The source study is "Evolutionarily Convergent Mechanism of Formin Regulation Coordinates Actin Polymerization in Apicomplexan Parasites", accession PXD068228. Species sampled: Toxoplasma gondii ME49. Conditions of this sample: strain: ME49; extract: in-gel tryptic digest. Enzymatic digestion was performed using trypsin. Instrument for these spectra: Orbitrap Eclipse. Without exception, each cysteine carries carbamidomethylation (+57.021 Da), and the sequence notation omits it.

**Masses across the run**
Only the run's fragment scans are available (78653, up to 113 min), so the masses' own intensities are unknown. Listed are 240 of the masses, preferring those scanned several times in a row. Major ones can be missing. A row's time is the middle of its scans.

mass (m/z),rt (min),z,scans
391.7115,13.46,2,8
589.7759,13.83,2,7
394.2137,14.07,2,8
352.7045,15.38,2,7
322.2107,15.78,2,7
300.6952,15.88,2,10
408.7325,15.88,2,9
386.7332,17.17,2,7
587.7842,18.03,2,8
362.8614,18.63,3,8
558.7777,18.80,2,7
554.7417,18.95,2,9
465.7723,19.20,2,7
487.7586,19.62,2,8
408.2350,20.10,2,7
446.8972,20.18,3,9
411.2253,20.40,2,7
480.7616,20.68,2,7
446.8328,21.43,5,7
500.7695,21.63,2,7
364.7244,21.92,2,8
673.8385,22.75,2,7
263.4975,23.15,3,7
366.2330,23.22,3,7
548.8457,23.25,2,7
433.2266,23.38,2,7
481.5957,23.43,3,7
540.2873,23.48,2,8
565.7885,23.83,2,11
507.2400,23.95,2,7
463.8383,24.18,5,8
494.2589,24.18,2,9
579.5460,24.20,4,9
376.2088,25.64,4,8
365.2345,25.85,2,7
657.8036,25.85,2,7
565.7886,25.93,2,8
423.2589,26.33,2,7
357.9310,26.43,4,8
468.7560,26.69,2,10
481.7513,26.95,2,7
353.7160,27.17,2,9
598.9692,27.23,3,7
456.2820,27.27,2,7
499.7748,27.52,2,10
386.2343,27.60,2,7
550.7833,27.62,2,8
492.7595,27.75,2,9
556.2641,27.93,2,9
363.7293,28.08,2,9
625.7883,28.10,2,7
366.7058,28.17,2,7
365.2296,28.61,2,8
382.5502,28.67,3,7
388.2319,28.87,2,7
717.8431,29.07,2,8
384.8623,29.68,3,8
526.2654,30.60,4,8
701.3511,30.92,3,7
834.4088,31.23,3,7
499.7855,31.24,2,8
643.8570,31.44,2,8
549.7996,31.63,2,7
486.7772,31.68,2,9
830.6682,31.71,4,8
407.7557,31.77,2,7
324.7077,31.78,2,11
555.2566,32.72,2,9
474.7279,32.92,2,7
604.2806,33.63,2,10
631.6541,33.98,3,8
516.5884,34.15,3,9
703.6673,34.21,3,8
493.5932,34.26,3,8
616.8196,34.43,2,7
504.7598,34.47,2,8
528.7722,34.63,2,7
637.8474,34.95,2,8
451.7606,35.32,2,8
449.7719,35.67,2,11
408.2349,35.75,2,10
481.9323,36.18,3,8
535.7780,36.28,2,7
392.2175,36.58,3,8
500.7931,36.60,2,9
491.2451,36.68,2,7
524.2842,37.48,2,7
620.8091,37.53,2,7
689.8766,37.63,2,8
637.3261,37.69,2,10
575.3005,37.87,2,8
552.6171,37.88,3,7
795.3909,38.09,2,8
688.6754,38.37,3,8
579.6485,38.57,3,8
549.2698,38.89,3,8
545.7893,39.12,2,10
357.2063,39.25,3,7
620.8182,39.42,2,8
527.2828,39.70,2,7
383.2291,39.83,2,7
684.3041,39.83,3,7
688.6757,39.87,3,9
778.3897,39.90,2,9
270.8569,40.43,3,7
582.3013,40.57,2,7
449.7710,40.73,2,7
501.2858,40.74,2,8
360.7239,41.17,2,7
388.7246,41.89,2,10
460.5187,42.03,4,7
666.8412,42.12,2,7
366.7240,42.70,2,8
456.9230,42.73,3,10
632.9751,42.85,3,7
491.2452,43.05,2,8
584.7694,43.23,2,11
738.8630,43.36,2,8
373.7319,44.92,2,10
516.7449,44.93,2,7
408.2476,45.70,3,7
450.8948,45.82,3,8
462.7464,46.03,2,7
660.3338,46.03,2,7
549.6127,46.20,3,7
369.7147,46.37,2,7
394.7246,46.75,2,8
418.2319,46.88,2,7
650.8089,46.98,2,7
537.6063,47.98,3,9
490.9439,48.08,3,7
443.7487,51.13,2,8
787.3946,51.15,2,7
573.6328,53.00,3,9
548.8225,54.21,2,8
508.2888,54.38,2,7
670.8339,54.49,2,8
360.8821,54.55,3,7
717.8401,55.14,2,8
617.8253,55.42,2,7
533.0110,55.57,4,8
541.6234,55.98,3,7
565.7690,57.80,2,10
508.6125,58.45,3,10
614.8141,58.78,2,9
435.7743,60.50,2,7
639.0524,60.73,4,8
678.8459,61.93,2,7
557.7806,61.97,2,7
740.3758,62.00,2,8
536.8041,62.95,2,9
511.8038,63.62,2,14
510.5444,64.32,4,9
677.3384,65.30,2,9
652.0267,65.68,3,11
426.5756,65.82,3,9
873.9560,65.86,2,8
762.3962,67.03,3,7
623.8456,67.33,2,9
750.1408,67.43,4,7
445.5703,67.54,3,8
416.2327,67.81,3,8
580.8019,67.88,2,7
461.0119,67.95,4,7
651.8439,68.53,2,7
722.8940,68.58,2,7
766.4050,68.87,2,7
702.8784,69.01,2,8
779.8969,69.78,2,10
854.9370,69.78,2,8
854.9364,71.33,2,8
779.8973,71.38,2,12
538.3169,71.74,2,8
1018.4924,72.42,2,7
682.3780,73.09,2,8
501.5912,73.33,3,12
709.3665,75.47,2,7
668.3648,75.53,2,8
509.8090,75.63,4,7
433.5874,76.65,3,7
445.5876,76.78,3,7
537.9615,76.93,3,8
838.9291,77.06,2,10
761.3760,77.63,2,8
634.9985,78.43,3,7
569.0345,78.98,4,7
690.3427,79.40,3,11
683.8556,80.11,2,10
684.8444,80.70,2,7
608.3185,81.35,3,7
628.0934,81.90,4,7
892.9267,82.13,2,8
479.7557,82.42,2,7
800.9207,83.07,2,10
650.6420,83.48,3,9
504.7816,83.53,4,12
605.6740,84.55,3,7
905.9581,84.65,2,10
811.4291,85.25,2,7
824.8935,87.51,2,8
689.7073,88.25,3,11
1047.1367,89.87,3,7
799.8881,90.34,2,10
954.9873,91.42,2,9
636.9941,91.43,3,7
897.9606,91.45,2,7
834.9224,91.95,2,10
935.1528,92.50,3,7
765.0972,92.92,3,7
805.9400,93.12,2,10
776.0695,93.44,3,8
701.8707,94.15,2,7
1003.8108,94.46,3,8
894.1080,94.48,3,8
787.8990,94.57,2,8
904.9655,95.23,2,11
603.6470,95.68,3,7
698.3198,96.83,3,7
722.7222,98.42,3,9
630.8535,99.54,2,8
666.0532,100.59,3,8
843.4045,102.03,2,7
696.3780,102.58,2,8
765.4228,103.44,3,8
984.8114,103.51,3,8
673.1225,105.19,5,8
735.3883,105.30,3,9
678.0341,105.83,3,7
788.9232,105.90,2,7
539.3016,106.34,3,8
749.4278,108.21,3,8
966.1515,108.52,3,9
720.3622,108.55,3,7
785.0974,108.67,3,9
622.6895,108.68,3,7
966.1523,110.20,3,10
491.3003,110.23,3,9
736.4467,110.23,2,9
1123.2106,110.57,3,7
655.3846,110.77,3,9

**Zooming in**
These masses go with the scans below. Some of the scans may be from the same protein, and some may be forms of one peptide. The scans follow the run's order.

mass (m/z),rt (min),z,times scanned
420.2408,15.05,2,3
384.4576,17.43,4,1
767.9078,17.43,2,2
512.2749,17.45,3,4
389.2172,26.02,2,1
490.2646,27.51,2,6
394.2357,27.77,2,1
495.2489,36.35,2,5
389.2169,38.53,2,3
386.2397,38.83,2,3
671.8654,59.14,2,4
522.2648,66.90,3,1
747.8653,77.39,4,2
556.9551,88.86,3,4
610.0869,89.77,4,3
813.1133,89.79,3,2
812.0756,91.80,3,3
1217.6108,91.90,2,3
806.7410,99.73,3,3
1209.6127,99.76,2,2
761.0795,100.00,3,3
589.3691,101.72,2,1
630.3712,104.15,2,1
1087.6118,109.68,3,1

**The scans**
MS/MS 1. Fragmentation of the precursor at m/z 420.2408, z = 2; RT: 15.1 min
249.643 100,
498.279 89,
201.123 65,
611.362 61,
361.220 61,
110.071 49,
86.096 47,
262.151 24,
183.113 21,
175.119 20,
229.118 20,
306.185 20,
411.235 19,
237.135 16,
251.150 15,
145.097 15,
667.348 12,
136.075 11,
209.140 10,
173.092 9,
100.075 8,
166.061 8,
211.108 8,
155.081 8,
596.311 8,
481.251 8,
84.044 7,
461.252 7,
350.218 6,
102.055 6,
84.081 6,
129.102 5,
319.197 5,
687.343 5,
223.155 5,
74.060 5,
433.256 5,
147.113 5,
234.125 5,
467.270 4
Peaks accounted for: y1+ at 175.119, y2+ at 262.151, y3+ at 361.220, y4+ at 498.279, y4++ at 249.643, y5+ at 611.362, y5++ at 306.185, b2+ at 229.118, y4-NH3+ at 481.251, b2-H2O+ at 211.108, b4-H2O+ at 461.252, a1+ at 102.055, a2+ at 201.123, parent-H2O++ at 411.235, int HV-CO at 209.140, int IH-CO at 223.155, int HV at 237.135, int IH at 251.150, int VIH at 350.218, immonium E-H2O at 84.044, immonium L/I at 86.096, immonium H at 110.071
Putative IDs:
- EVIHVSR - 99%
From: Serine/threonine specific protein phosphatase (TGME49_304955, S8G6N7)

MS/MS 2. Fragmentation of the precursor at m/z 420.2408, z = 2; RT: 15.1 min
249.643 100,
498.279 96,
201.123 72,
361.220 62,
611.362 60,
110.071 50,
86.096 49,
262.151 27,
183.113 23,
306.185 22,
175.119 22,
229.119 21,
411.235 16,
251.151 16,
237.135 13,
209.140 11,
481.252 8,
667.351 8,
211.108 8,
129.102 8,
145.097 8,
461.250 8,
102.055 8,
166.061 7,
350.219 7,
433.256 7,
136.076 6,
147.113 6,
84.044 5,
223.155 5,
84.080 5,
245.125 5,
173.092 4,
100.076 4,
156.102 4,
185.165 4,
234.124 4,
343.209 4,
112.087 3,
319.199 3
Same precursor as scan 1 and at about the same time. Recurring here: scan 1's b2+, y1+, y2+, y3+, y4+, y4++, y5+ and y5++.
Peaks accounted for: y1+ at 175.119, y2+ at 262.151, y3+ at 361.220, y4+ at 498.279, y4++ at 249.643, y5+ at 611.362, y5++ at 306.185, b2+ at 229.119, y2-NH3+ at 245.125, y3-H2O+ at 343.209, y4-NH3+ at 481.252, b2-H2O+ at 211.108, b4-H2O+ at 461.250, a1+ at 102.055, a2+ at 201.123, parent-H2O++ at 411.235, int HV-CO at 209.140, int IH-CO at 223.155, int HV at 237.135, int IH at 251.151, int VIH at 350.219, immonium E-H2O at 84.044, immonium L/I at 86.096, immonium H at 110.071, immonium R-NH3 at 112.087
Putative IDs:
- EVIHVSR - 99%
From: Serine/threonine specific protein phosphatase (TGME49_304955, S8G6N7)

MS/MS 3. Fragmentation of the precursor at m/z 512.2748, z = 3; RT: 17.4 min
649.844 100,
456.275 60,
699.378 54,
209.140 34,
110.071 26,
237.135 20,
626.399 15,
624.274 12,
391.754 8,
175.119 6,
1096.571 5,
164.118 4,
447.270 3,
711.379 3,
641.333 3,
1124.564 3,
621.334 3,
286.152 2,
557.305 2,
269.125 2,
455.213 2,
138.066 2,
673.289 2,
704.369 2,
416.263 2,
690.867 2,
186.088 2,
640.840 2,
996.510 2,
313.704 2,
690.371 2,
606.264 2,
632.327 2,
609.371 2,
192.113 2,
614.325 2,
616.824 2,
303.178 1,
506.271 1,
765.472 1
Peaks accounted for: y1+ at 175.119, y2+ at 303.178, y3+ at 416.263, y5+ at 626.399, y5++ at 313.704, y6++ at 391.754, y7++ at 456.275, y9++ at 557.305, y10++ at 621.334, y11++ at 649.844, y12++ at 699.378, b2+ at 237.135, b6+ at 624.274, b8++ at 455.213, b11++ at 616.824, y2-NH3+ at 286.152, y5-NH3+ at 609.371, y6-NH3+ at 765.472, y7-H2O++ at 447.270, y9-NH3+ at 1096.571, y11-H2O++ at 640.840, y11-NH3++ at 641.333, y12-H2O++ at 690.371, y12-NH3++ at 690.867, b6-H2O+ at 606.264, a2+ at 209.140, parent-H2O+++ at 506.271, int GQ at 186.088, immonium H at 110.071
Putative IDs:
- HVGQSDERPLLQR - 99%
From: Serine/threonine specific protein phosphatase (TGME49_304955, S8G6N7)

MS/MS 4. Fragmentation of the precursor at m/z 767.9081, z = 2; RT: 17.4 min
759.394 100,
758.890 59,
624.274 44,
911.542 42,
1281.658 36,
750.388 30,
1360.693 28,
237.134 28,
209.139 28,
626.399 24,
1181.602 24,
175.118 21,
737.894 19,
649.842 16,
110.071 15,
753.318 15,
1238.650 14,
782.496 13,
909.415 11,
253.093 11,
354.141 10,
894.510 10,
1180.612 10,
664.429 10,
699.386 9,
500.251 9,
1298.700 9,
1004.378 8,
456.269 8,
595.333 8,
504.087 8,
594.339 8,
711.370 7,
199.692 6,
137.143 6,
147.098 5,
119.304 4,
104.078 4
Same neutral mass as scan 3, in a different charge state and at about the same time. Shared peaks include that scan's b2+, b6+, y1+, y5+, y7++, y11++ and y12++.
Peaks accounted for: y1+ at 175.118, y5+ at 626.399, y6+ at 782.496, y7+ at 911.542, y7++ at 456.269, y11+ at 1298.700, y11++ at 649.842, y12++ at 699.386, b2+ at 237.134, b6+ at 624.274, b7+ at 753.318, b8+ at 909.415, b12+ at 1360.693, y7-NH3+ at 894.510, y11-NH3+ at 1281.658, a2+ at 209.139, parent-H2O++ at 758.890, parent-NH3++ at 759.394, immonium H at 110.071
Putative IDs:
- HVGQSDERPLLQR - 99%
From: Serine/threonine specific protein phosphatase (TGME49_304955, S8G6N7)

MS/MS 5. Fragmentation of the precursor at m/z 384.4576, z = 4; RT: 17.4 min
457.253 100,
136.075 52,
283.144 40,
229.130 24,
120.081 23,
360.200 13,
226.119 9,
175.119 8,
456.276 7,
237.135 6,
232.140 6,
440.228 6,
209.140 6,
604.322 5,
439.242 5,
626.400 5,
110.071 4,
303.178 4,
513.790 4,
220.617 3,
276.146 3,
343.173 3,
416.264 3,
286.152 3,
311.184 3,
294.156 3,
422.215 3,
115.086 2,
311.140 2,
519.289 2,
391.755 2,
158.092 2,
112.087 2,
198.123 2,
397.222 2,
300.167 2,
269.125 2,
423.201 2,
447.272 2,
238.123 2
Same neutral mass as scan 4, at another charge and at about the same time. Recurring here: that scan's b2+, y1+, y5+ and y7++.
Peaks accounted for: y1+ at 175.119, y2+ at 303.178, y3+ at 416.264, y5+ at 626.400, y6++ at 391.755, y7++ at 456.276, y8++ at 513.790, b2+ at 237.135, b3+ at 294.156, b4+ at 422.215, y1-NH3+ at 158.092, y2-NH3+ at 286.152, y7-H2O++ at 447.272, b3-H2O+ at 276.146, a2+ at 209.140, immonium H at 110.071, immonium R-NH3 at 112.087
Putative IDs:
- HVGQSDERPLLQR - 99%
From: Serine/threonine specific protein phosphatase (TGME49_304955, S8G6N7)

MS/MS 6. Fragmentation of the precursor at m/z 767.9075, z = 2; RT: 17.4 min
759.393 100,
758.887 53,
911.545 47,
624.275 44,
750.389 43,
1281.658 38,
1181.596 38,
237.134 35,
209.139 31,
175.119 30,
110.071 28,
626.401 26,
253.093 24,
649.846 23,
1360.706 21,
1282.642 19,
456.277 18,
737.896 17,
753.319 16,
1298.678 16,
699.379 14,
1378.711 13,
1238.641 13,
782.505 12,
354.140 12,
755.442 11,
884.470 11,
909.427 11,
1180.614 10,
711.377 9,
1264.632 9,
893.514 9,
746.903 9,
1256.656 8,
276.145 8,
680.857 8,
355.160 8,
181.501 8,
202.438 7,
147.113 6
Same neutral mass as scan 5, at another charge and at about the same time. The peaks in common include that scan's b2+, y1+, y5+ and y7++.
Peaks accounted for: y1+ at 175.119, y5+ at 626.401, y6+ at 782.505, y7+ at 911.545, y7++ at 456.277, y11+ at 1298.678, y11++ at 649.846, y12++ at 699.379, b2+ at 237.134, b6+ at 624.275, b7+ at 753.319, b8+ at 909.427, b12+ at 1360.706, b12++ at 680.857, y11-NH3+ at 1281.658, b3-H2O+ at 276.145, a2+ at 209.139, parent-NH3++ at 759.393, immonium H at 110.071
Putative IDs:
- HVGQSDERPLLQR - 99%
From: Serine/threonine specific protein phosphatase (TGME49_304955, S8G6N7)

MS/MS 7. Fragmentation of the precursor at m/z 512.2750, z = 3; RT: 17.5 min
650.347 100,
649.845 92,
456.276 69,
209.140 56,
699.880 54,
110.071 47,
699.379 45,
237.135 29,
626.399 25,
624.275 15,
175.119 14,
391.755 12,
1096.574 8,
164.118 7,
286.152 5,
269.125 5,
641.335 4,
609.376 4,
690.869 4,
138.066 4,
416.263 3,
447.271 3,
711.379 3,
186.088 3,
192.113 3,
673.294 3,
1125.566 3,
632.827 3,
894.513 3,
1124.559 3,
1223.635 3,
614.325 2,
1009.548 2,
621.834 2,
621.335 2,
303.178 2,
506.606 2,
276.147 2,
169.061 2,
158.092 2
Same precursor as scan 3 and at about the same time. Shared peaks include that scan's y2+, y3+, y5+, y6++, y7++, y10++, y11++ and y12++.
Peaks accounted for: y1+ at 175.119, y2+ at 303.178, y3+ at 416.263, y5+ at 626.399, y6++ at 391.755, y7++ at 456.276, y10++ at 621.335, y11++ at 649.845, y12++ at 699.379, b2+ at 237.135, b6+ at 624.275, y1-NH3+ at 158.092, y2-NH3+ at 286.152, y5-NH3+ at 609.376, y7-NH3+ at 894.513, y7-H2O++ at 447.271, y8-NH3+ at 1009.548, y9-NH3+ at 1096.574, y11-NH3++ at 641.335, y12-NH3++ at 690.869, b3-H2O+ at 276.147, a2+ at 209.140, int GQ at 186.088, immonium H at 110.071, y10++ isotope at 621.834, y11++ isotope at 650.347, y12++ isotope at 699.880
Putative IDs:
- HVGQSDERPLLQR - 99%
From: Serine/threonine specific protein phosphatase (TGME49_304955, S8G6N7)

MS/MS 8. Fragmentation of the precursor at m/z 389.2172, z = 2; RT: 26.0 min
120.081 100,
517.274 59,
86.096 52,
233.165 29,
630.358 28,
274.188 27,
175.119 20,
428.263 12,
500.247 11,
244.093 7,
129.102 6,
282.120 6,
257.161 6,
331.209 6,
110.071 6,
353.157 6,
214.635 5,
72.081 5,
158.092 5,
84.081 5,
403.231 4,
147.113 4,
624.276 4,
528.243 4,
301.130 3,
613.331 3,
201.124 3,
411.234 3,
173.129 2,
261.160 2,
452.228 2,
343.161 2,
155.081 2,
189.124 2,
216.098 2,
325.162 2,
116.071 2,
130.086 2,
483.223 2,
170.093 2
Peaks accounted for: y1+ at 175.119, y5+ at 517.274, y6+ at 630.358, b2+ at 261.160, y1-NH3+ at 158.092, y5-NH3+ at 500.247, y6-NH3+ at 613.331, a2+ at 233.165, int IDGG at 343.161, immonium L/I at 86.096, immonium F at 120.081
Putative IDs:
- FIDGGLR - 55%
From: RNA pseudouridine synthase superfamily protein (TGME49_306660, S8EVM2), if the peptide is right
Likely interfering peptide: SGHAVGDIPGVR [z=3] - y2+ at 274.188, b3+ at 282.120, y3+ at 331.209, b4+ at 353.157, y4+ at 428.263, b5+ at 452.228, b7+ at 624.276

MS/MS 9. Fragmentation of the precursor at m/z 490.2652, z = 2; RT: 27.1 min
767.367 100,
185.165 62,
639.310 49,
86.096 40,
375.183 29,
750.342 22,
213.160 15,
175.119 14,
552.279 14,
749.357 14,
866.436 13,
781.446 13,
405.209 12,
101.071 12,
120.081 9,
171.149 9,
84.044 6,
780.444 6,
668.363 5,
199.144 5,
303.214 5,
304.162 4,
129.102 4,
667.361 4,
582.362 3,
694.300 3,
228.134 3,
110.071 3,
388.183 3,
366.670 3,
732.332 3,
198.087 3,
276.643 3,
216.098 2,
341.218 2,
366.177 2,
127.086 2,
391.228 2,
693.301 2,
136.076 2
Peaks accounted for: y1+ at 175.119, y2+ at 304.162, y3+ at 405.209, y4+ at 552.279, y4++ at 276.643, y5+ at 639.310, y6+ at 767.367, y7+ at 866.436, b2+ at 213.160, b3+ at 341.218, y3-NH3+ at 388.183, y6-H2O+ at 749.357, y6-NH3+ at 750.342, y6-H2O++ at 375.183, a2+ at 185.165, int QS-H2O at 198.087, int QS at 216.098, int VQ at 228.134, immonium E-H2O at 84.044, immonium L/I at 86.096, immonium Q at 101.071, immonium F at 120.081
Putative IDs:
- LVQSFTER - 99%
From: Serine/threonine specific protein phosphatase (TGME49_304955, S8G6N7)

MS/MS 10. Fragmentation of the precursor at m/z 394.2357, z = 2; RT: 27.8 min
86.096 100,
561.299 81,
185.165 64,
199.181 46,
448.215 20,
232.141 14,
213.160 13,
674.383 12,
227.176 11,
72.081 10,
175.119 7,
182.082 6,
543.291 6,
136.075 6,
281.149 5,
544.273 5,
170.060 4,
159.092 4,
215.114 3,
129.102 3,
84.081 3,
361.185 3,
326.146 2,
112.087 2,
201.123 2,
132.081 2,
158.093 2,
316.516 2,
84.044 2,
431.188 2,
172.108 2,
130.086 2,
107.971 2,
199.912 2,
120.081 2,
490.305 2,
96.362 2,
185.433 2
Peaks accounted for: y1+ at 175.119, y2+ at 232.141, y3+ at 361.185, y4+ at 448.215, y5+ at 561.299, y6+ at 674.383, b2+ at 227.176, y1-NH3+ at 158.093, y2-NH3+ at 215.114, y4-NH3+ at 431.188, y5-H2O+ at 543.291, y5-NH3+ at 544.273, a2+ at 199.181, int LS at 201.123, immonium E-H2O at 84.044, immonium L/I at 86.096, immonium R-NH3 at 112.087
Putative IDs:
- LILSEGR - 99%
From: Serine/threonine specific protein phosphatase (TGME49_304955, S8G6N7)

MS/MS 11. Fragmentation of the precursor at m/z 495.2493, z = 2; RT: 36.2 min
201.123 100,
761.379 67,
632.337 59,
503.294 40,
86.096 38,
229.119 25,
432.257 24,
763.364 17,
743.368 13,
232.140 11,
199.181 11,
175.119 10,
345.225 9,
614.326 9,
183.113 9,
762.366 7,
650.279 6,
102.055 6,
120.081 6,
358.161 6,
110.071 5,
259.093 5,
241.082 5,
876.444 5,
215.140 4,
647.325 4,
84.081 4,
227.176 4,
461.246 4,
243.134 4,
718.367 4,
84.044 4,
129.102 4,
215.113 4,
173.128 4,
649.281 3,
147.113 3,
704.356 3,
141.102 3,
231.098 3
Peaks accounted for: y1+ at 175.119, y2+ at 232.140, y3+ at 345.225, y4+ at 432.257, y5+ at 503.294, y6+ at 632.337, y7+ at 761.379, b2+ at 229.119, b3+ at 358.161, y2-NH3+ at 215.113, y6-H2O+ at 614.326, y7-H2O+ at 743.368, a2+ at 201.123, int LE-CO at 215.140, int EE-CO at 231.098, int EE-H2O at 241.082, int LE at 243.134, int EE at 259.093, immonium E-H2O at 84.044, immonium L/I at 86.096, immonium E at 102.055
Putative IDs:
- DLEEASLGR - 99%
From: Serine/threonine specific protein phosphatase (TGME49_304955, S8G6N7)

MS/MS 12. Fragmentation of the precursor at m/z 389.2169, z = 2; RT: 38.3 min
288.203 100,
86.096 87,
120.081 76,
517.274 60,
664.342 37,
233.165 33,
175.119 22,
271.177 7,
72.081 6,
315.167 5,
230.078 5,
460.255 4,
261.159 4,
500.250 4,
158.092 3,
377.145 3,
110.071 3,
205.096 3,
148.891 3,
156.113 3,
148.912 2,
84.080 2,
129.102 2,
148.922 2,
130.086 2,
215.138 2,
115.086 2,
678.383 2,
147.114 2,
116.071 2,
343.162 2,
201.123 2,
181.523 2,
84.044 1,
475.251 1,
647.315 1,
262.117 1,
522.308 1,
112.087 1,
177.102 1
Peaks accounted for: y1+ at 175.119, y2+ at 288.203, y4+ at 460.255, y5+ at 517.274, y6+ at 664.342, b2+ at 261.159, y1-NH3+ at 158.092, y2-NH3+ at 271.177, y5-NH3+ at 500.250, y6-NH3+ at 647.315, a2+ at 233.165, int FG-CO at 177.102, int FG at 205.096, int GGD at 230.078, int FGG at 262.117, int GGDI at 343.162, int FGGD at 377.145, immonium L/I at 86.096, immonium R-NH3 at 112.087, immonium F at 120.081
Putative IDs:
- LFGGDIR - 99%
From: Serine/threonine specific protein phosphatase (TGME49_304955, S8G6N7)

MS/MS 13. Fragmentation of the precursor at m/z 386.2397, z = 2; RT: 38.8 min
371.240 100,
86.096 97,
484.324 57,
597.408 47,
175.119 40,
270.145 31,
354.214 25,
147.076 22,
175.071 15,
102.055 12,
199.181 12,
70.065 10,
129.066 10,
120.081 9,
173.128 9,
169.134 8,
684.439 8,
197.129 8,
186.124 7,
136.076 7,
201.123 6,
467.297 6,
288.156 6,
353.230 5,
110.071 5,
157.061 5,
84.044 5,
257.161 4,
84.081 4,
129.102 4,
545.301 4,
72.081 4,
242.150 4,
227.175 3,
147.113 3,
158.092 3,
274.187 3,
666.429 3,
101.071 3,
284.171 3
Peaks accounted for: y1+ at 175.119, y2+ at 274.187, y3+ at 371.240, y4+ at 484.324, y5+ at 597.408, y6+ at 684.439, b2+ at 175.071, b3+ at 288.156, y1-NH3+ at 158.092, y2-NH3+ at 257.161, y3-H2O+ at 353.230, y3-NH3+ at 354.214, y4-NH3+ at 467.297, y6-H2O+ at 666.429, b2-H2O+ at 157.061, b3-H2O+ at 270.145, a2+ at 147.076, int PV-CO at 169.134, int SL-CO at 173.128, int PV at 197.129, int LL-CO at 199.181, int SL at 201.123, int LL at 227.175, immonium P at 70.065, immonium V at 72.081, immonium L/I at 86.096
Putative IDs:
- SSLLPVR - 99%
From: Serine/threonine specific protein phosphatase (TGME49_304955, S8G6N7)

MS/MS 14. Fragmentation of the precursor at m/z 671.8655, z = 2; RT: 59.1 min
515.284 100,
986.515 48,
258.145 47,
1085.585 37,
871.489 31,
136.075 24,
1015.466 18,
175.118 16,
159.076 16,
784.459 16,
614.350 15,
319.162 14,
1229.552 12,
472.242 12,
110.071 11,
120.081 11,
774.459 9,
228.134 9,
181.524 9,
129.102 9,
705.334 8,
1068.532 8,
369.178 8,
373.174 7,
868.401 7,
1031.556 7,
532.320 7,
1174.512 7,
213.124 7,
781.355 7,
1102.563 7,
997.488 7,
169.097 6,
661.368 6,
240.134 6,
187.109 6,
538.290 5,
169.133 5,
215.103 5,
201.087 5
Peaks accounted for: y3+ at 319.162, y5+ at 515.284, y6+ at 614.350, y8+ at 784.459, y9+ at 871.489, y10+ at 986.515, y11+ at 1085.585, b2+ at 159.076, b3+ at 258.145, b5+ at 472.242, y1-H2O+ at 129.102, b3-H2O+ at 240.134, int VD-CO at 187.109, int VD at 215.103, int PVGD at 369.178, int DSGL at 373.174
Putative IDs:
- TGVVDSGLVPVGDK - 99%
From: Serine/threonine specific protein phosphatase (TGME49_304955, S8G6N7)

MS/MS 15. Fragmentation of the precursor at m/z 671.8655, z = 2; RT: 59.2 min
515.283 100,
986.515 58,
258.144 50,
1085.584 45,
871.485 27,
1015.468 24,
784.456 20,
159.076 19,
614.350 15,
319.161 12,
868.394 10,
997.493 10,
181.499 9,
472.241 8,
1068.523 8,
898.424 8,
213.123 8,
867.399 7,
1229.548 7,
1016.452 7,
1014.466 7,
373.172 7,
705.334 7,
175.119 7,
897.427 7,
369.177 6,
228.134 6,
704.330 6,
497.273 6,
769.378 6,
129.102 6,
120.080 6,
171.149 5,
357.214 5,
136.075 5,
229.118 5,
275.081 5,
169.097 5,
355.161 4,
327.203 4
Same precursor as scan 14 and at about the same time. Shared peaks include scan 14's b5+, y3+, y5+, y6+, y8+, y9+, y10+ and y11+.
Peaks accounted for: y3+ at 319.161, y5+ at 515.283, y6+ at 614.350, y8+ at 784.456, y9+ at 871.485, y10+ at 986.515, y11+ at 1085.584, b2+ at 159.076, b3+ at 258.144, b4+ at 357.214, b5+ at 472.241, y1-H2O+ at 129.102, y5-H2O+ at 497.273, int PVGD at 369.177, int DSGL at 373.172
Putative IDs:
- TGVVDSGLVPVGDK - 99%
From: Serine/threonine specific protein phosphatase (TGME49_304955, S8G6N7)

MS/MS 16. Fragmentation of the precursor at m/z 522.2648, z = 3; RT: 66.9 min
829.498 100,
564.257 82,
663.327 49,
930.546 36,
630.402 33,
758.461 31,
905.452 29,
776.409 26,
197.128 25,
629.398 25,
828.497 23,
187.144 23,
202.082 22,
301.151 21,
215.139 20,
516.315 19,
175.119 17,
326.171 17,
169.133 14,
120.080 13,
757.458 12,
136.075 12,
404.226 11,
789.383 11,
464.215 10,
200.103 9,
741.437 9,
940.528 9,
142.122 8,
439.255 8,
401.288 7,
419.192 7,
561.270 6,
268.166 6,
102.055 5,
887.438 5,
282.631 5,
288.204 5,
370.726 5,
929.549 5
Peaks accounted for: y1+ at 175.119, y3+ at 404.226, y4+ at 564.257, y4++ at 282.631, y5+ at 663.327, y6+ at 776.409, y7+ at 905.452, b2+ at 202.082, b3+ at 301.151, b4+ at 464.215, b5+ at 561.270, b7+ at 789.383, y7-H2O+ at 887.438, int PVE at 326.171, int PVEL at 439.255, immonium E at 102.055, immonium Y at 136.075
Putative IDs:
- SNVYPVELVCQTR - 99%
From: Serine/threonine specific protein phosphatase (TGME49_304955, S8G6N7)
Likely interfering peptide: LTAQIDILR [z=2] - b2+ at 215.139, y2+ at 288.204, y3+ at 401.288, y4+ at 516.315, y5+ at 629.398, y6+ at 757.458, y7+ at 828.497, y8+ at 929.549

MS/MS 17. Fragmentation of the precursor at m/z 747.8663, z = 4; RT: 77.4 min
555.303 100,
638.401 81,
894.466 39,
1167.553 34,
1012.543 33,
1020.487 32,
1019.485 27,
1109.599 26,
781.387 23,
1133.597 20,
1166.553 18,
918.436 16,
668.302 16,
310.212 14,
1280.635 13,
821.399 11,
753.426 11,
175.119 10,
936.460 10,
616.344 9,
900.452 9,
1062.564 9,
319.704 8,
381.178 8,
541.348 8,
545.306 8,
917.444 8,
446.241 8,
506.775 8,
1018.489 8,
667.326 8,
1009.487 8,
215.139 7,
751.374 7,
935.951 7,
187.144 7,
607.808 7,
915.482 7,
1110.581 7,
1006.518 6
Peaks accounted for: y1+ at 175.119, y5+ at 541.348, y6+ at 638.401, y6++ at 319.704, y7+ at 753.426, y8+ at 900.452, b10+ at 1006.518, b12++ at 607.808, b14++ at 751.374, b20++ at 1009.487, y20-H2O++ at 1018.489, b16-H2O++ at 821.399, b19-H2O++ at 935.951, int PVI at 310.212, b19-H2O++ isotope at 936.460
Putative IDs:
- GPWSHAVTVAHAWTASAGTEAM(+15.99)DPGPVIR - 90%
From: Serine/threonine specific protein phosphatase (TGME49_304955, S8G6N7)
Likely interfering peptide: DTNTHVILPAAPPADLAVSPSR [z=3] - y4+ at 446.241, y5+ at 545.306, y6+ at 616.344, b6+ at 668.302, b7+ at 781.387, b8+ at 894.466, y10+ at 1012.543, b10+ at 1062.564, y11+ at 1109.599, b11+ at 1133.597

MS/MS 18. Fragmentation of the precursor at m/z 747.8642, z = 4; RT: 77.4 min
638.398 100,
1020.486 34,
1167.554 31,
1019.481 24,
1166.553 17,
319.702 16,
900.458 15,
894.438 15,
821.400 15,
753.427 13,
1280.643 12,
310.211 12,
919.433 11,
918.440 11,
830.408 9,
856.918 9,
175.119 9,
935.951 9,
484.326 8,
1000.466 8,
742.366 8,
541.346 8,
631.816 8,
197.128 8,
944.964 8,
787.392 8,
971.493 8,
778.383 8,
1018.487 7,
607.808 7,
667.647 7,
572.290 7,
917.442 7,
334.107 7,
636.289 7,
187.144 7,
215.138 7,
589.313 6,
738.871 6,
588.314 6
Same precursor as scan 17 and at about the same time. Shared peaks include scan 17's b12++, y1+, y5+, y6+, y6++, y7+ and y8+.
Peaks accounted for: y1+ at 175.119, y4+ at 484.326, y5+ at 541.346, y6+ at 638.398, y6++ at 319.702, y7+ at 753.427, y8+ at 900.458, y9+ at 971.493, b6+ at 636.289, b11++ at 572.290, b12++ at 607.808, b16++ at 830.408, b18++ at 894.438, b19++ at 944.964, y20-H2O++ at 1018.487, b14-H2O++ at 742.366, b16-H2O++ at 821.400, b17-H2O++ at 856.918, b19-H2O++ at 935.951, b20-H2O++ at 1000.466, int PV at 197.128, int PVI at 310.211, int AM(+15.99)D at 334.107
Putative IDs:
- GPWSHAVTVAHAWTASAGTEAM(+15.99)DPGPVIR - 90%
From: Serine/threonine specific protein phosphatase (TGME49_304955, S8G6N7)

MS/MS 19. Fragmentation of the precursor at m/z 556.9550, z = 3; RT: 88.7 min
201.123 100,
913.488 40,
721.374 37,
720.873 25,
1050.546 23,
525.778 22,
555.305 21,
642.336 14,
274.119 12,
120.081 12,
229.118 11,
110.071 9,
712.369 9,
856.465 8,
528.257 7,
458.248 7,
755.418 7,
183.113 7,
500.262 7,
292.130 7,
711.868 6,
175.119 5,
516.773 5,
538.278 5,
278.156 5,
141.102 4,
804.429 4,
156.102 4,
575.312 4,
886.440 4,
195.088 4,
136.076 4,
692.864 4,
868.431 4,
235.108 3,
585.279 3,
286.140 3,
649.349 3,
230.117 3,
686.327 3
Peaks accounted for: y1+ at 175.119, y3+ at 458.248, y4+ at 555.305, y4++ at 278.156, y5+ at 642.336, y6+ at 755.418, y7+ at 856.465, y8+ at 913.488, y9+ at 1050.546, y9++ at 525.778, y10++ at 575.312, y13++ at 720.873, b2+ at 229.118, b3+ at 286.140, y4-NH3+ at 538.278, y9-H2O++ at 516.773, y13-H2O++ at 711.868, a2+ at 201.123, int HG at 195.088, int SF at 235.108, int GSF-H2O at 274.119, int GSF at 292.130, immonium H at 110.071, immonium F at 120.081, y13-H2O++ isotope at 712.369, y13++ isotope at 721.374
Putative IDs:
- DLGSFVHGTLSPPWR - 99%
From: Serine/threonine specific protein phosphatase (TGME49_304955, S8G6N7)

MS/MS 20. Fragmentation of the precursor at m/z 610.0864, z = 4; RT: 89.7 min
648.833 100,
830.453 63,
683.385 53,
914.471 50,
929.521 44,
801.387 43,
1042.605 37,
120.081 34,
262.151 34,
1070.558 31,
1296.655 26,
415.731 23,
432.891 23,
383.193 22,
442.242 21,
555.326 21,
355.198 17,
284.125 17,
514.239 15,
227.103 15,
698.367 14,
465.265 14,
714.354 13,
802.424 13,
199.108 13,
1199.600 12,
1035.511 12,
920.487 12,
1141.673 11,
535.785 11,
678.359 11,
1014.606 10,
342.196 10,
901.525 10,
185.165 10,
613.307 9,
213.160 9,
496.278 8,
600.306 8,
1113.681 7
Peaks accounted for: y2+ at 262.151, y4+ at 514.239, y5+ at 613.307, y6+ at 714.354, y7+ at 801.387, y8+ at 914.471, y10+ at 1070.558, y10++ at 535.785, y11+ at 1199.600, y11++ at 600.306, y12+ at 1296.655, y12++ at 648.833, y12+++ at 432.891, y13++ at 698.367, b4+ at 442.242, b5+ at 555.326, b6+ at 683.385, b6++ at 342.196, b7+ at 830.453, b7++ at 415.731, b8+ at 929.521, b8++ at 465.265, b9+ at 1042.605, b10+ at 1141.673, b2-NH3++ at 120.081, a8+ at 901.525, a9+ at 1014.606, a10+ at 1113.681, int VL-CO at 185.165, int PE-CO at 199.108, int VL at 213.160, int PE at 227.103, int PEG at 284.125, int VPEG at 383.193, int PEGVL at 496.278
Putative IDs:
- RVGEIQFVLVPEGVLSTVHDSR - 99%
From: Serine/threonine specific protein phosphatase (TGME49_304955, S8G6N7)

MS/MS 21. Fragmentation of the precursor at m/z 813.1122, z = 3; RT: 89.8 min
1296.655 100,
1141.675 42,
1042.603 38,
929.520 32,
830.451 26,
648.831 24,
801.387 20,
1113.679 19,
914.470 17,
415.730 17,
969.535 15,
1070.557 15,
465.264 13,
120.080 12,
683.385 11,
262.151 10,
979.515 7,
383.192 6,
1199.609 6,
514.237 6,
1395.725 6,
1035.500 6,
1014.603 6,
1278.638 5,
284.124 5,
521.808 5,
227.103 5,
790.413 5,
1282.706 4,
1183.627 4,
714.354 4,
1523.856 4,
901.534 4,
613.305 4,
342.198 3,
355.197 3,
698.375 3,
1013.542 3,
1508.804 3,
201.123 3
The same neutral mass as scan 20, at another charge and at about the same time. The peaks in common include that scan's y5+, y6+, y7+, y8+, y10+, y11+, y12+ and y12++.
Peaks accounted for: y2+ at 262.151, y4+ at 514.237, y5+ at 613.305, y6+ at 714.354, y7+ at 801.387, y8+ at 914.470, y9+ at 1013.542, y10+ at 1070.557, y11+ at 1199.609, y12+ at 1296.655, y12++ at 648.831, y13+ at 1395.725, y14+ at 1508.804, b6+ at 683.385, b6++ at 342.198, b7+ at 830.451, b7++ at 415.730, b8+ at 929.520, b8++ at 465.264, b9+ at 1042.603, b9++ at 521.808, b10+ at 1141.675, b14+ at 1523.856, y12-H2O+ at 1278.638, b2-NH3++ at 120.080, a9+ at 1014.603, a10+ at 1113.679, int LS at 201.123, int PE at 227.103, int PEG at 284.124, int VPEG at 383.192
Putative IDs:
- RVGEIQFVLVPEGVLSTVHDSR - 99%
From: Serine/threonine specific protein phosphatase (TGME49_304955, S8G6N7)

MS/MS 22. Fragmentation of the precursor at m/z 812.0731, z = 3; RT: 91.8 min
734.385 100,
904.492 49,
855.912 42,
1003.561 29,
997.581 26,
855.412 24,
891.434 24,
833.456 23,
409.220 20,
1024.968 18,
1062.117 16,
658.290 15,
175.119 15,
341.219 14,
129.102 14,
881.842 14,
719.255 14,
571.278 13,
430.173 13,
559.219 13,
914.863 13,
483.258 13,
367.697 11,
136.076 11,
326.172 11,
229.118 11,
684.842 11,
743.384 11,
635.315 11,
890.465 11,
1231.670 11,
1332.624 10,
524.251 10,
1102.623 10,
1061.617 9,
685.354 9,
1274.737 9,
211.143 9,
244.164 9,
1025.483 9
Peaks accounted for: y1+ at 175.119, y3+ at 409.220, y4+ at 524.251, y6+ at 734.385, y6++ at 367.697, y7+ at 833.456, y8+ at 904.492, y9+ at 1003.561, y10+ at 1102.623, y11+ at 1231.670, b6-H2O+ at 483.258, int PL at 211.143, int EV at 229.118, int PLD at 326.172, int PGM(+15.99)GAE at 559.219, immonium Y at 136.076
Putative IDs:
- GSSVAVLCPGM(+15.99)GAEVVAVPLDYAR - 90%
From: Serine/threonine specific protein phosphatase (TGME49_304955, S8G6N7)

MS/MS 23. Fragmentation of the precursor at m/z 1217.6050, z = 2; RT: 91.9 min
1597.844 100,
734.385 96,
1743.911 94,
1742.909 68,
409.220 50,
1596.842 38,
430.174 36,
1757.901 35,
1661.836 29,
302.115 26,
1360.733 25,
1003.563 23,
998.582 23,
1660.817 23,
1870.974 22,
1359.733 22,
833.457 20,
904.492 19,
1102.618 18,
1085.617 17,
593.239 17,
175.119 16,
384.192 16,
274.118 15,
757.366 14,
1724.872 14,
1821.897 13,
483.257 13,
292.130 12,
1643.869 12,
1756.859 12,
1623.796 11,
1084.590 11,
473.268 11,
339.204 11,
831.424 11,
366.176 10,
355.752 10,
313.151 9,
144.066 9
Same neutral mass as scan 22, in a different charge state and at about the same time. The peaks in common include that scan's y1+, y3+, y6+, y7+, y8+, y9+ and y10+.
Peaks accounted for: y1+ at 175.119, y3+ at 409.220, y6+ at 734.385, y7+ at 833.457, y8+ at 904.492, y9+ at 1003.563, y10+ at 1102.618, y13+ at 1359.733, y16-CH4SO+ at 1596.842, b4-H2O+ at 313.151, b5-H2O+ at 384.192, b6-H2O+ at 483.257, int PGM(+15.99) at 302.115, int PGM(+15.99)GA at 430.174, y13+ isotope at 1360.733
Putative IDs:
- GSSVAVLCPGM(+15.99)GAEVVAVPLDYAR - 90%
From: Serine/threonine specific protein phosphatase (TGME49_304955, S8G6N7)

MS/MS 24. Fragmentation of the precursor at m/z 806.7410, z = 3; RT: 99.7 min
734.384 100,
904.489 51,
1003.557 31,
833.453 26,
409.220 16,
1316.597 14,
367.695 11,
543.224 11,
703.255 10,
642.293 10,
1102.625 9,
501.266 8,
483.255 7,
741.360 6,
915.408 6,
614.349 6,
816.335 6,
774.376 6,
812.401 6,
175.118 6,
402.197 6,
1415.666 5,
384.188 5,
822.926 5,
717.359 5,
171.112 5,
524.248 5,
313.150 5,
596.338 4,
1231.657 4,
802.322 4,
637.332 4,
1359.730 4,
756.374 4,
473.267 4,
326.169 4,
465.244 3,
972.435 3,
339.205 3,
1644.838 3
Relative to scan 23, this peptide measures about 15.99 Da lighter. Shared peaks include that scan's y1+, y3+, y6+, y7+, y8+, y9+, y10+ and y13+.
Peaks accounted for: y1+ at 175.118, y3+ at 409.220, y4+ at 524.248, y5+ at 637.332, y6+ at 734.384, y6++ at 367.695, y7+ at 833.453, y8+ at 904.489, y9+ at 1003.557, y10+ at 1102.625, y11+ at 1231.657, y13+ at 1359.730, y16+ at 1644.838, y16++ at 822.926, b5+ at 402.197, b6+ at 501.266, b7+ at 614.349, b8+ at 774.376, b14+ at 1316.597, b15+ at 1415.666, y6-NH3+ at 717.359, b4-H2O+ at 313.150, b5-H2O+ at 384.188, b6-H2O+ at 483.255, b7-H2O+ at 596.338, b8-H2O+ at 756.374, int VA at 171.112, int PLD at 326.169, int PGMGAE at 543.224
Putative IDs:
- GSSVAVLCPGMGAEVVAVPLDYAR - 99%
From: Serine/threonine specific protein phosphatase (TGME49_304955, S8G6N7)

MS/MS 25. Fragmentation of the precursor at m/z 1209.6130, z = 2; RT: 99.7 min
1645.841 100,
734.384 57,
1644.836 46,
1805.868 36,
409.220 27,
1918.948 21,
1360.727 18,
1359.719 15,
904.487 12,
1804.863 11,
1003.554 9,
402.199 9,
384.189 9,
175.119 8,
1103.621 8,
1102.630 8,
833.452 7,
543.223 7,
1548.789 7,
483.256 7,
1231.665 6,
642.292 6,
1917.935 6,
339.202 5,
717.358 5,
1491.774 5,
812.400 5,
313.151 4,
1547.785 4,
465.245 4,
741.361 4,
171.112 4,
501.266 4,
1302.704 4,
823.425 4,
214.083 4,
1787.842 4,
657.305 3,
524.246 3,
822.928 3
The same neutral mass as scan 24, in a different charge state and at about the same time. The peaks in common include scan 24's y7+, y8+, y9+, y10+, y11+, y13+, y16+ and y16++.
Peaks accounted for: y1+ at 175.119, y3+ at 409.220, y4+ at 524.246, y6+ at 734.384, y7+ at 833.452, y8+ at 904.487, y9+ at 1003.554, y10+ at 1102.630, y11+ at 1231.665, y12+ at 1302.704, y13+ at 1359.719, y15+ at 1547.785, y16+ at 1644.836, y16++ at 822.928, y17+ at 1804.863, y18+ at 1917.935, b5+ at 402.199, b6+ at 501.266, y6-NH3+ at 717.358, y17-NH3+ at 1787.842, b3-H2O+ at 214.083, b4-H2O+ at 313.151, b5-H2O+ at 384.189, b6-H2O+ at 483.256, int VA at 171.112, int PGMGAE at 543.223, y16++ isotope at 823.425, y13+ isotope at 1360.727, y15+ isotope at 1548.789
Putative IDs:
- GSSVAVLCPGMGAEVVAVPLDYAR - 99%
From: Serine/threonine specific protein phosphatase (TGME49_304955, S8G6N7)

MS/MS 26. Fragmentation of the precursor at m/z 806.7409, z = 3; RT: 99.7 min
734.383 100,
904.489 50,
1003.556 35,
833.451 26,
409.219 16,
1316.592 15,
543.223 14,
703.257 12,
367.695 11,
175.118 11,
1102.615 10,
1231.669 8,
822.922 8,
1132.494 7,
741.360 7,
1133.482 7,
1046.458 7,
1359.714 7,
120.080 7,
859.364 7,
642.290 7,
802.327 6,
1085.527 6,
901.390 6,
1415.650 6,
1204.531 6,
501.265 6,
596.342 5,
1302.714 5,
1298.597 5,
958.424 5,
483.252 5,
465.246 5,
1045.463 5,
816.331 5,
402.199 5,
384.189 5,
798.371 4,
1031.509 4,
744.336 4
Same precursor as scan 24 and at about the same time. Shared peaks include scan 24's y6++, y7+, y8+, y9+, y10+, y11+, y13+ and y16++.
Peaks accounted for: y1+ at 175.118, y3+ at 409.219, y6+ at 734.383, y6++ at 367.695, y7+ at 833.451, y8+ at 904.489, y9+ at 1003.556, y10+ at 1102.615, y11+ at 1231.669, y12+ at 1302.714, y13+ at 1359.714, y16++ at 822.922, b5+ at 402.199, b6+ at 501.265, b14+ at 1316.592, b15+ at 1415.650, b5-H2O+ at 384.189, b6-H2O+ at 483.252, b7-H2O+ at 596.342, b14-H2O+ at 1298.597, int PGMGAE at 543.223
Putative IDs:
- GSSVAVLCPGMGAEVVAVPLDYAR - 99%
From: Serine/threonine specific protein phosphatase (TGME49_304955, S8G6N7)

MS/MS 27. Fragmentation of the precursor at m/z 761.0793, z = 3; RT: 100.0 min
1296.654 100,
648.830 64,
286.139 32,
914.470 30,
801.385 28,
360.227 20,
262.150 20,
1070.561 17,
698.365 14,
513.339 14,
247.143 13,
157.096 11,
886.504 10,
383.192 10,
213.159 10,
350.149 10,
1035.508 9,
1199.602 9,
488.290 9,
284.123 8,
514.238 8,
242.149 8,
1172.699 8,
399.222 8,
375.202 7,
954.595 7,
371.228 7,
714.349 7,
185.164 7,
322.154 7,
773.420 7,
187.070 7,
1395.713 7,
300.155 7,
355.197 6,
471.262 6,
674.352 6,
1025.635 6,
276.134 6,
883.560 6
Relative to scan 21, this peptide measures about 156.10 Da lighter. Shared peaks include that scan's y6+, y7+, y8+, y10+, y11+, y12+, y12++ and y13+. Moved by the same mass: scan 21's b7+ to 674.352 (b6+ here), b8+ to 773.420 (b7+ here), b9+ to 886.504 (b8+ here).
Peaks accounted for: y2+ at 262.150, y4+ at 514.238, y6+ at 714.349, y7+ at 801.385, y8+ at 914.470, y10+ at 1070.561, y11+ at 1199.602, y12+ at 1296.654, y12++ at 648.830, y13+ at 1395.713, y13++ at 698.365, b2+ at 157.096, b3+ at 286.139, b4+ at 399.222, b6+ at 674.352, b7+ at 773.420, b8+ at 886.504, a4+ at 371.228, int VL-CO at 185.164, int GE at 187.070, int VL at 213.159, int IQ at 242.149, int FV at 247.143, int QF at 276.134, int PEG at 284.123, int GEI at 300.155, int FVL at 360.227, int QFV at 375.202, int VPEG at 383.192, int IQFV at 488.290
Putative IDs:
- VGEIQFVLVPEGVLSTVHDSR - 99%
From: Serine/threonine specific protein phosphatase (TGME49_304955, S8G6N7)

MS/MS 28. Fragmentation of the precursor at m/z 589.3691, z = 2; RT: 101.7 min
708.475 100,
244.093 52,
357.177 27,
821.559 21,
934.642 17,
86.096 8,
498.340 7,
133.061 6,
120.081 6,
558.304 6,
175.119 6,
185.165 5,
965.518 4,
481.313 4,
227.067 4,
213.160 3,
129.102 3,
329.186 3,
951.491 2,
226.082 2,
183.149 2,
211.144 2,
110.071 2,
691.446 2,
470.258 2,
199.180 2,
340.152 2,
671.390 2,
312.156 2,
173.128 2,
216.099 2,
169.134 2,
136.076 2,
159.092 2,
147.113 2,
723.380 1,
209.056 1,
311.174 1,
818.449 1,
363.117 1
Peaks accounted for: y1+ at 175.119, y4+ at 498.340, y6+ at 708.475, y7+ at 821.559, y8+ at 934.642, b2+ at 244.093, b3+ at 357.177, b4+ at 470.258, y4-NH3+ at 481.313, y6-NH3+ at 691.446, b2-H2O+ at 226.082, b2-NH3+ at 227.067, b3-NH3+ at 340.152, a2+ at 216.099, int LP-CO at 183.149, int LP at 211.144, immonium L/I at 86.096
Putative IDs:
- DQLLPLPILR - 99%
From: Uncharacterized protein (TGME49_221690, S8GJH8)

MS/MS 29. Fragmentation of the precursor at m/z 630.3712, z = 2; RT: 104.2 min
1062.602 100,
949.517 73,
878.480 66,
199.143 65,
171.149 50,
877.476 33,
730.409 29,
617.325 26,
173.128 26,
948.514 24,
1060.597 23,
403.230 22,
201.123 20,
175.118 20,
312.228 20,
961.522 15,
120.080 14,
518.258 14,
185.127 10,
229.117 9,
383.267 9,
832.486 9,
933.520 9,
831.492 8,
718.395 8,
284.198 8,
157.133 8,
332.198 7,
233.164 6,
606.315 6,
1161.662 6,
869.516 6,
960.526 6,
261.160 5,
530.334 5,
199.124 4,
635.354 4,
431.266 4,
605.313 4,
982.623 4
Peaks accounted for: y1+ at 175.118, y3+ at 403.230, y4+ at 518.258, y5+ at 617.325, y6+ at 730.409, y7+ at 877.476, y8+ at 948.514, b2+ at 199.143, b3+ at 312.228, b4+ at 383.267, b5+ at 530.334, a2+ at 171.149, int LA-CO at 157.133, int LA at 185.127, int DL-CO at 201.123, int DL at 229.117, int FL-CO at 233.164, int FL at 261.160, int VLA at 284.198, int LAF at 332.198, int VLAF at 431.266, immonium F at 120.080
Putative IDs:
- VVLAFLVDLDR - 99%
From: Serine/threonine specific protein phosphatase (TGME49_304955, S8G6N7)

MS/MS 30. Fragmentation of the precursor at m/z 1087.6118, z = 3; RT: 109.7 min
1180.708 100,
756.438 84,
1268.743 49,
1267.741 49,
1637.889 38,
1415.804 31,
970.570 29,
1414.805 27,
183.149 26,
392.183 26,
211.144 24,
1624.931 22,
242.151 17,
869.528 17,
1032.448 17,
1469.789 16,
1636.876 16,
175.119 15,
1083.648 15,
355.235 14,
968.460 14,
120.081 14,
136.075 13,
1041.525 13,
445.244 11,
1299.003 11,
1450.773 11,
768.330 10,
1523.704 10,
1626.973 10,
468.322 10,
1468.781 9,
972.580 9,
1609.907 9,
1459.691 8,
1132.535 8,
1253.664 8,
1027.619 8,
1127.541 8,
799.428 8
Peaks accounted for: y1+ at 175.119, y7+ at 756.438, y8+ at 869.528, y9+ at 970.570, y11+ at 1180.708, y13+ at 1414.805, y15+ at 1624.931, b3+ at 242.151, b4+ at 355.235, b5+ at 468.322, b11+ at 1083.648, b13+ at 1267.741, b16+ at 1468.781, b18+ at 1636.876, b16-H2O+ at 1450.773, int PL-CO at 183.149, int PL at 211.144, int PLFS at 445.244, immonium F at 120.081, b13+ isotope at 1268.743, y13+ isotope at 1415.804, b16+ isotope at 1469.789
Putative IDs:
- GALLLQPHPVGSPGGSPAPLFSPLTLPVNAVTR - 90%
From: Uncharacterized protein (TGME49_221690, S8GJH8)

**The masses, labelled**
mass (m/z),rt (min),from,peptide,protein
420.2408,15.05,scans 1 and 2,EVIHVSR,Serine/threonine specific protein phosphatase (S8G6N7)
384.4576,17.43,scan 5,HVGQSDERPLLQR,Serine/threonine specific protein phosphatase (S8G6N7)
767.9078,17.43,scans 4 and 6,HVGQSDERPLLQR,Serine/threonine specific protein phosphatase (S8G6N7)
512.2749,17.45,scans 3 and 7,HVGQSDERPLLQR,Serine/threonine specific protein phosphatase (S8G6N7)
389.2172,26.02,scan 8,FIDGGLR (uncertain),"RNA pseudouridine synthase superfamily protein (S8EVM2), if the peptide is right"
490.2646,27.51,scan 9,LVQSFTER,Serine/threonine specific protein phosphatase (S8G6N7)
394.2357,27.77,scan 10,LILSEGR,Serine/threonine specific protein phosphatase (S8G6N7)
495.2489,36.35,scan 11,DLEEASLGR,Serine/threonine specific protein phosphatase (S8G6N7)
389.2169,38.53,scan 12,LFGGDIR,Serine/threonine specific protein phosphatase (S8G6N7)
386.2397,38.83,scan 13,SSLLPVR,Serine/threonine specific protein phosphatase (S8G6N7)
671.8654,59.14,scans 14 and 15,TGVVDSGLVPVGDK,Serine/threonine specific protein phosphatase (S8G6N7)
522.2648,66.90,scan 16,SNVYPVELVCQTR,Serine/threonine specific protein phosphatase (S8G6N7)
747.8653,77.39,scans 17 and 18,GPWSHAVTVAHAWTASAGTEAM(+15.99)DPGPVIR,Serine/threonine specific protein phosphatase (S8G6N7)
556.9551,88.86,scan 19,DLGSFVHGTLSPPWR,Serine/threonine specific protein phosphatase (S8G6N7)
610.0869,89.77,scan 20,RVGEIQFVLVPEGVLSTVHDSR,Serine/threonine specific protein phosphatase (S8G6N7)
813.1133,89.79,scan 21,RVGEIQFVLVPEGVLSTVHDSR,Serine/threonine specific protein phosphatase (S8G6N7)
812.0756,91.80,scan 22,GSSVAVLCPGM(+15.99)GAEVVAVPLDYAR,Serine/threonine specific protein phosphatase (S8G6N7)
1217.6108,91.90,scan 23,GSSVAVLCPGM(+15.99)GAEVVAVPLDYAR,Serine/threonine specific protein phosphatase (S8G6N7)
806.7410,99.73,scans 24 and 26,GSSVAVLCPGMGAEVVAVPLDYAR,Serine/threonine specific protein phosphatase (S8G6N7)
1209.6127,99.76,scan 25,GSSVAVLCPGMGAEVVAVPLDYAR,Serine/threonine specific protein phosphatase (S8G6N7)
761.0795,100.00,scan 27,VGEIQFVLVPEGVLSTVHDSR,Serine/threonine specific protein phosphatase (S8G6N7)
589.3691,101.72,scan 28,DQLLPLPILR,Uncharacterized protein (S8GJH8)
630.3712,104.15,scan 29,VVLAFLVDLDR,Serine/threonine specific protein phosphatase (S8G6N7)
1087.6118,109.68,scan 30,GALLLQPHPVGSPGGSPAPLFSPLTLPVNAVTR,Uncharacterized protein (S8GJH8)

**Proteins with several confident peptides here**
- Scans 1, 2, 3, 4, 5, 6, 7, 9, 10, 11, 12, 13, 14, 15, 16, 17, 18, 19, 20, 21, 22, 23, 24, 25, 26, 27 and 29: 15 peptides of Serine/threonine specific protein phosphatase (TGME49_304955, S8G6N7). These scans cover residues 2351-2365, 2412-2418, 2442-2463, 2510-2589, 2600-2613, 2656-2668, 2690-2696, 2736-2743, 2841-2849 and 2867-2877 of its 2883 residues.
- Scans 28 and 30: 2 peptides of Uncharacterized protein (TGME49_221690, S8GJH8). These scans cover residues 538-547 and 926-958 of its 1410 residues.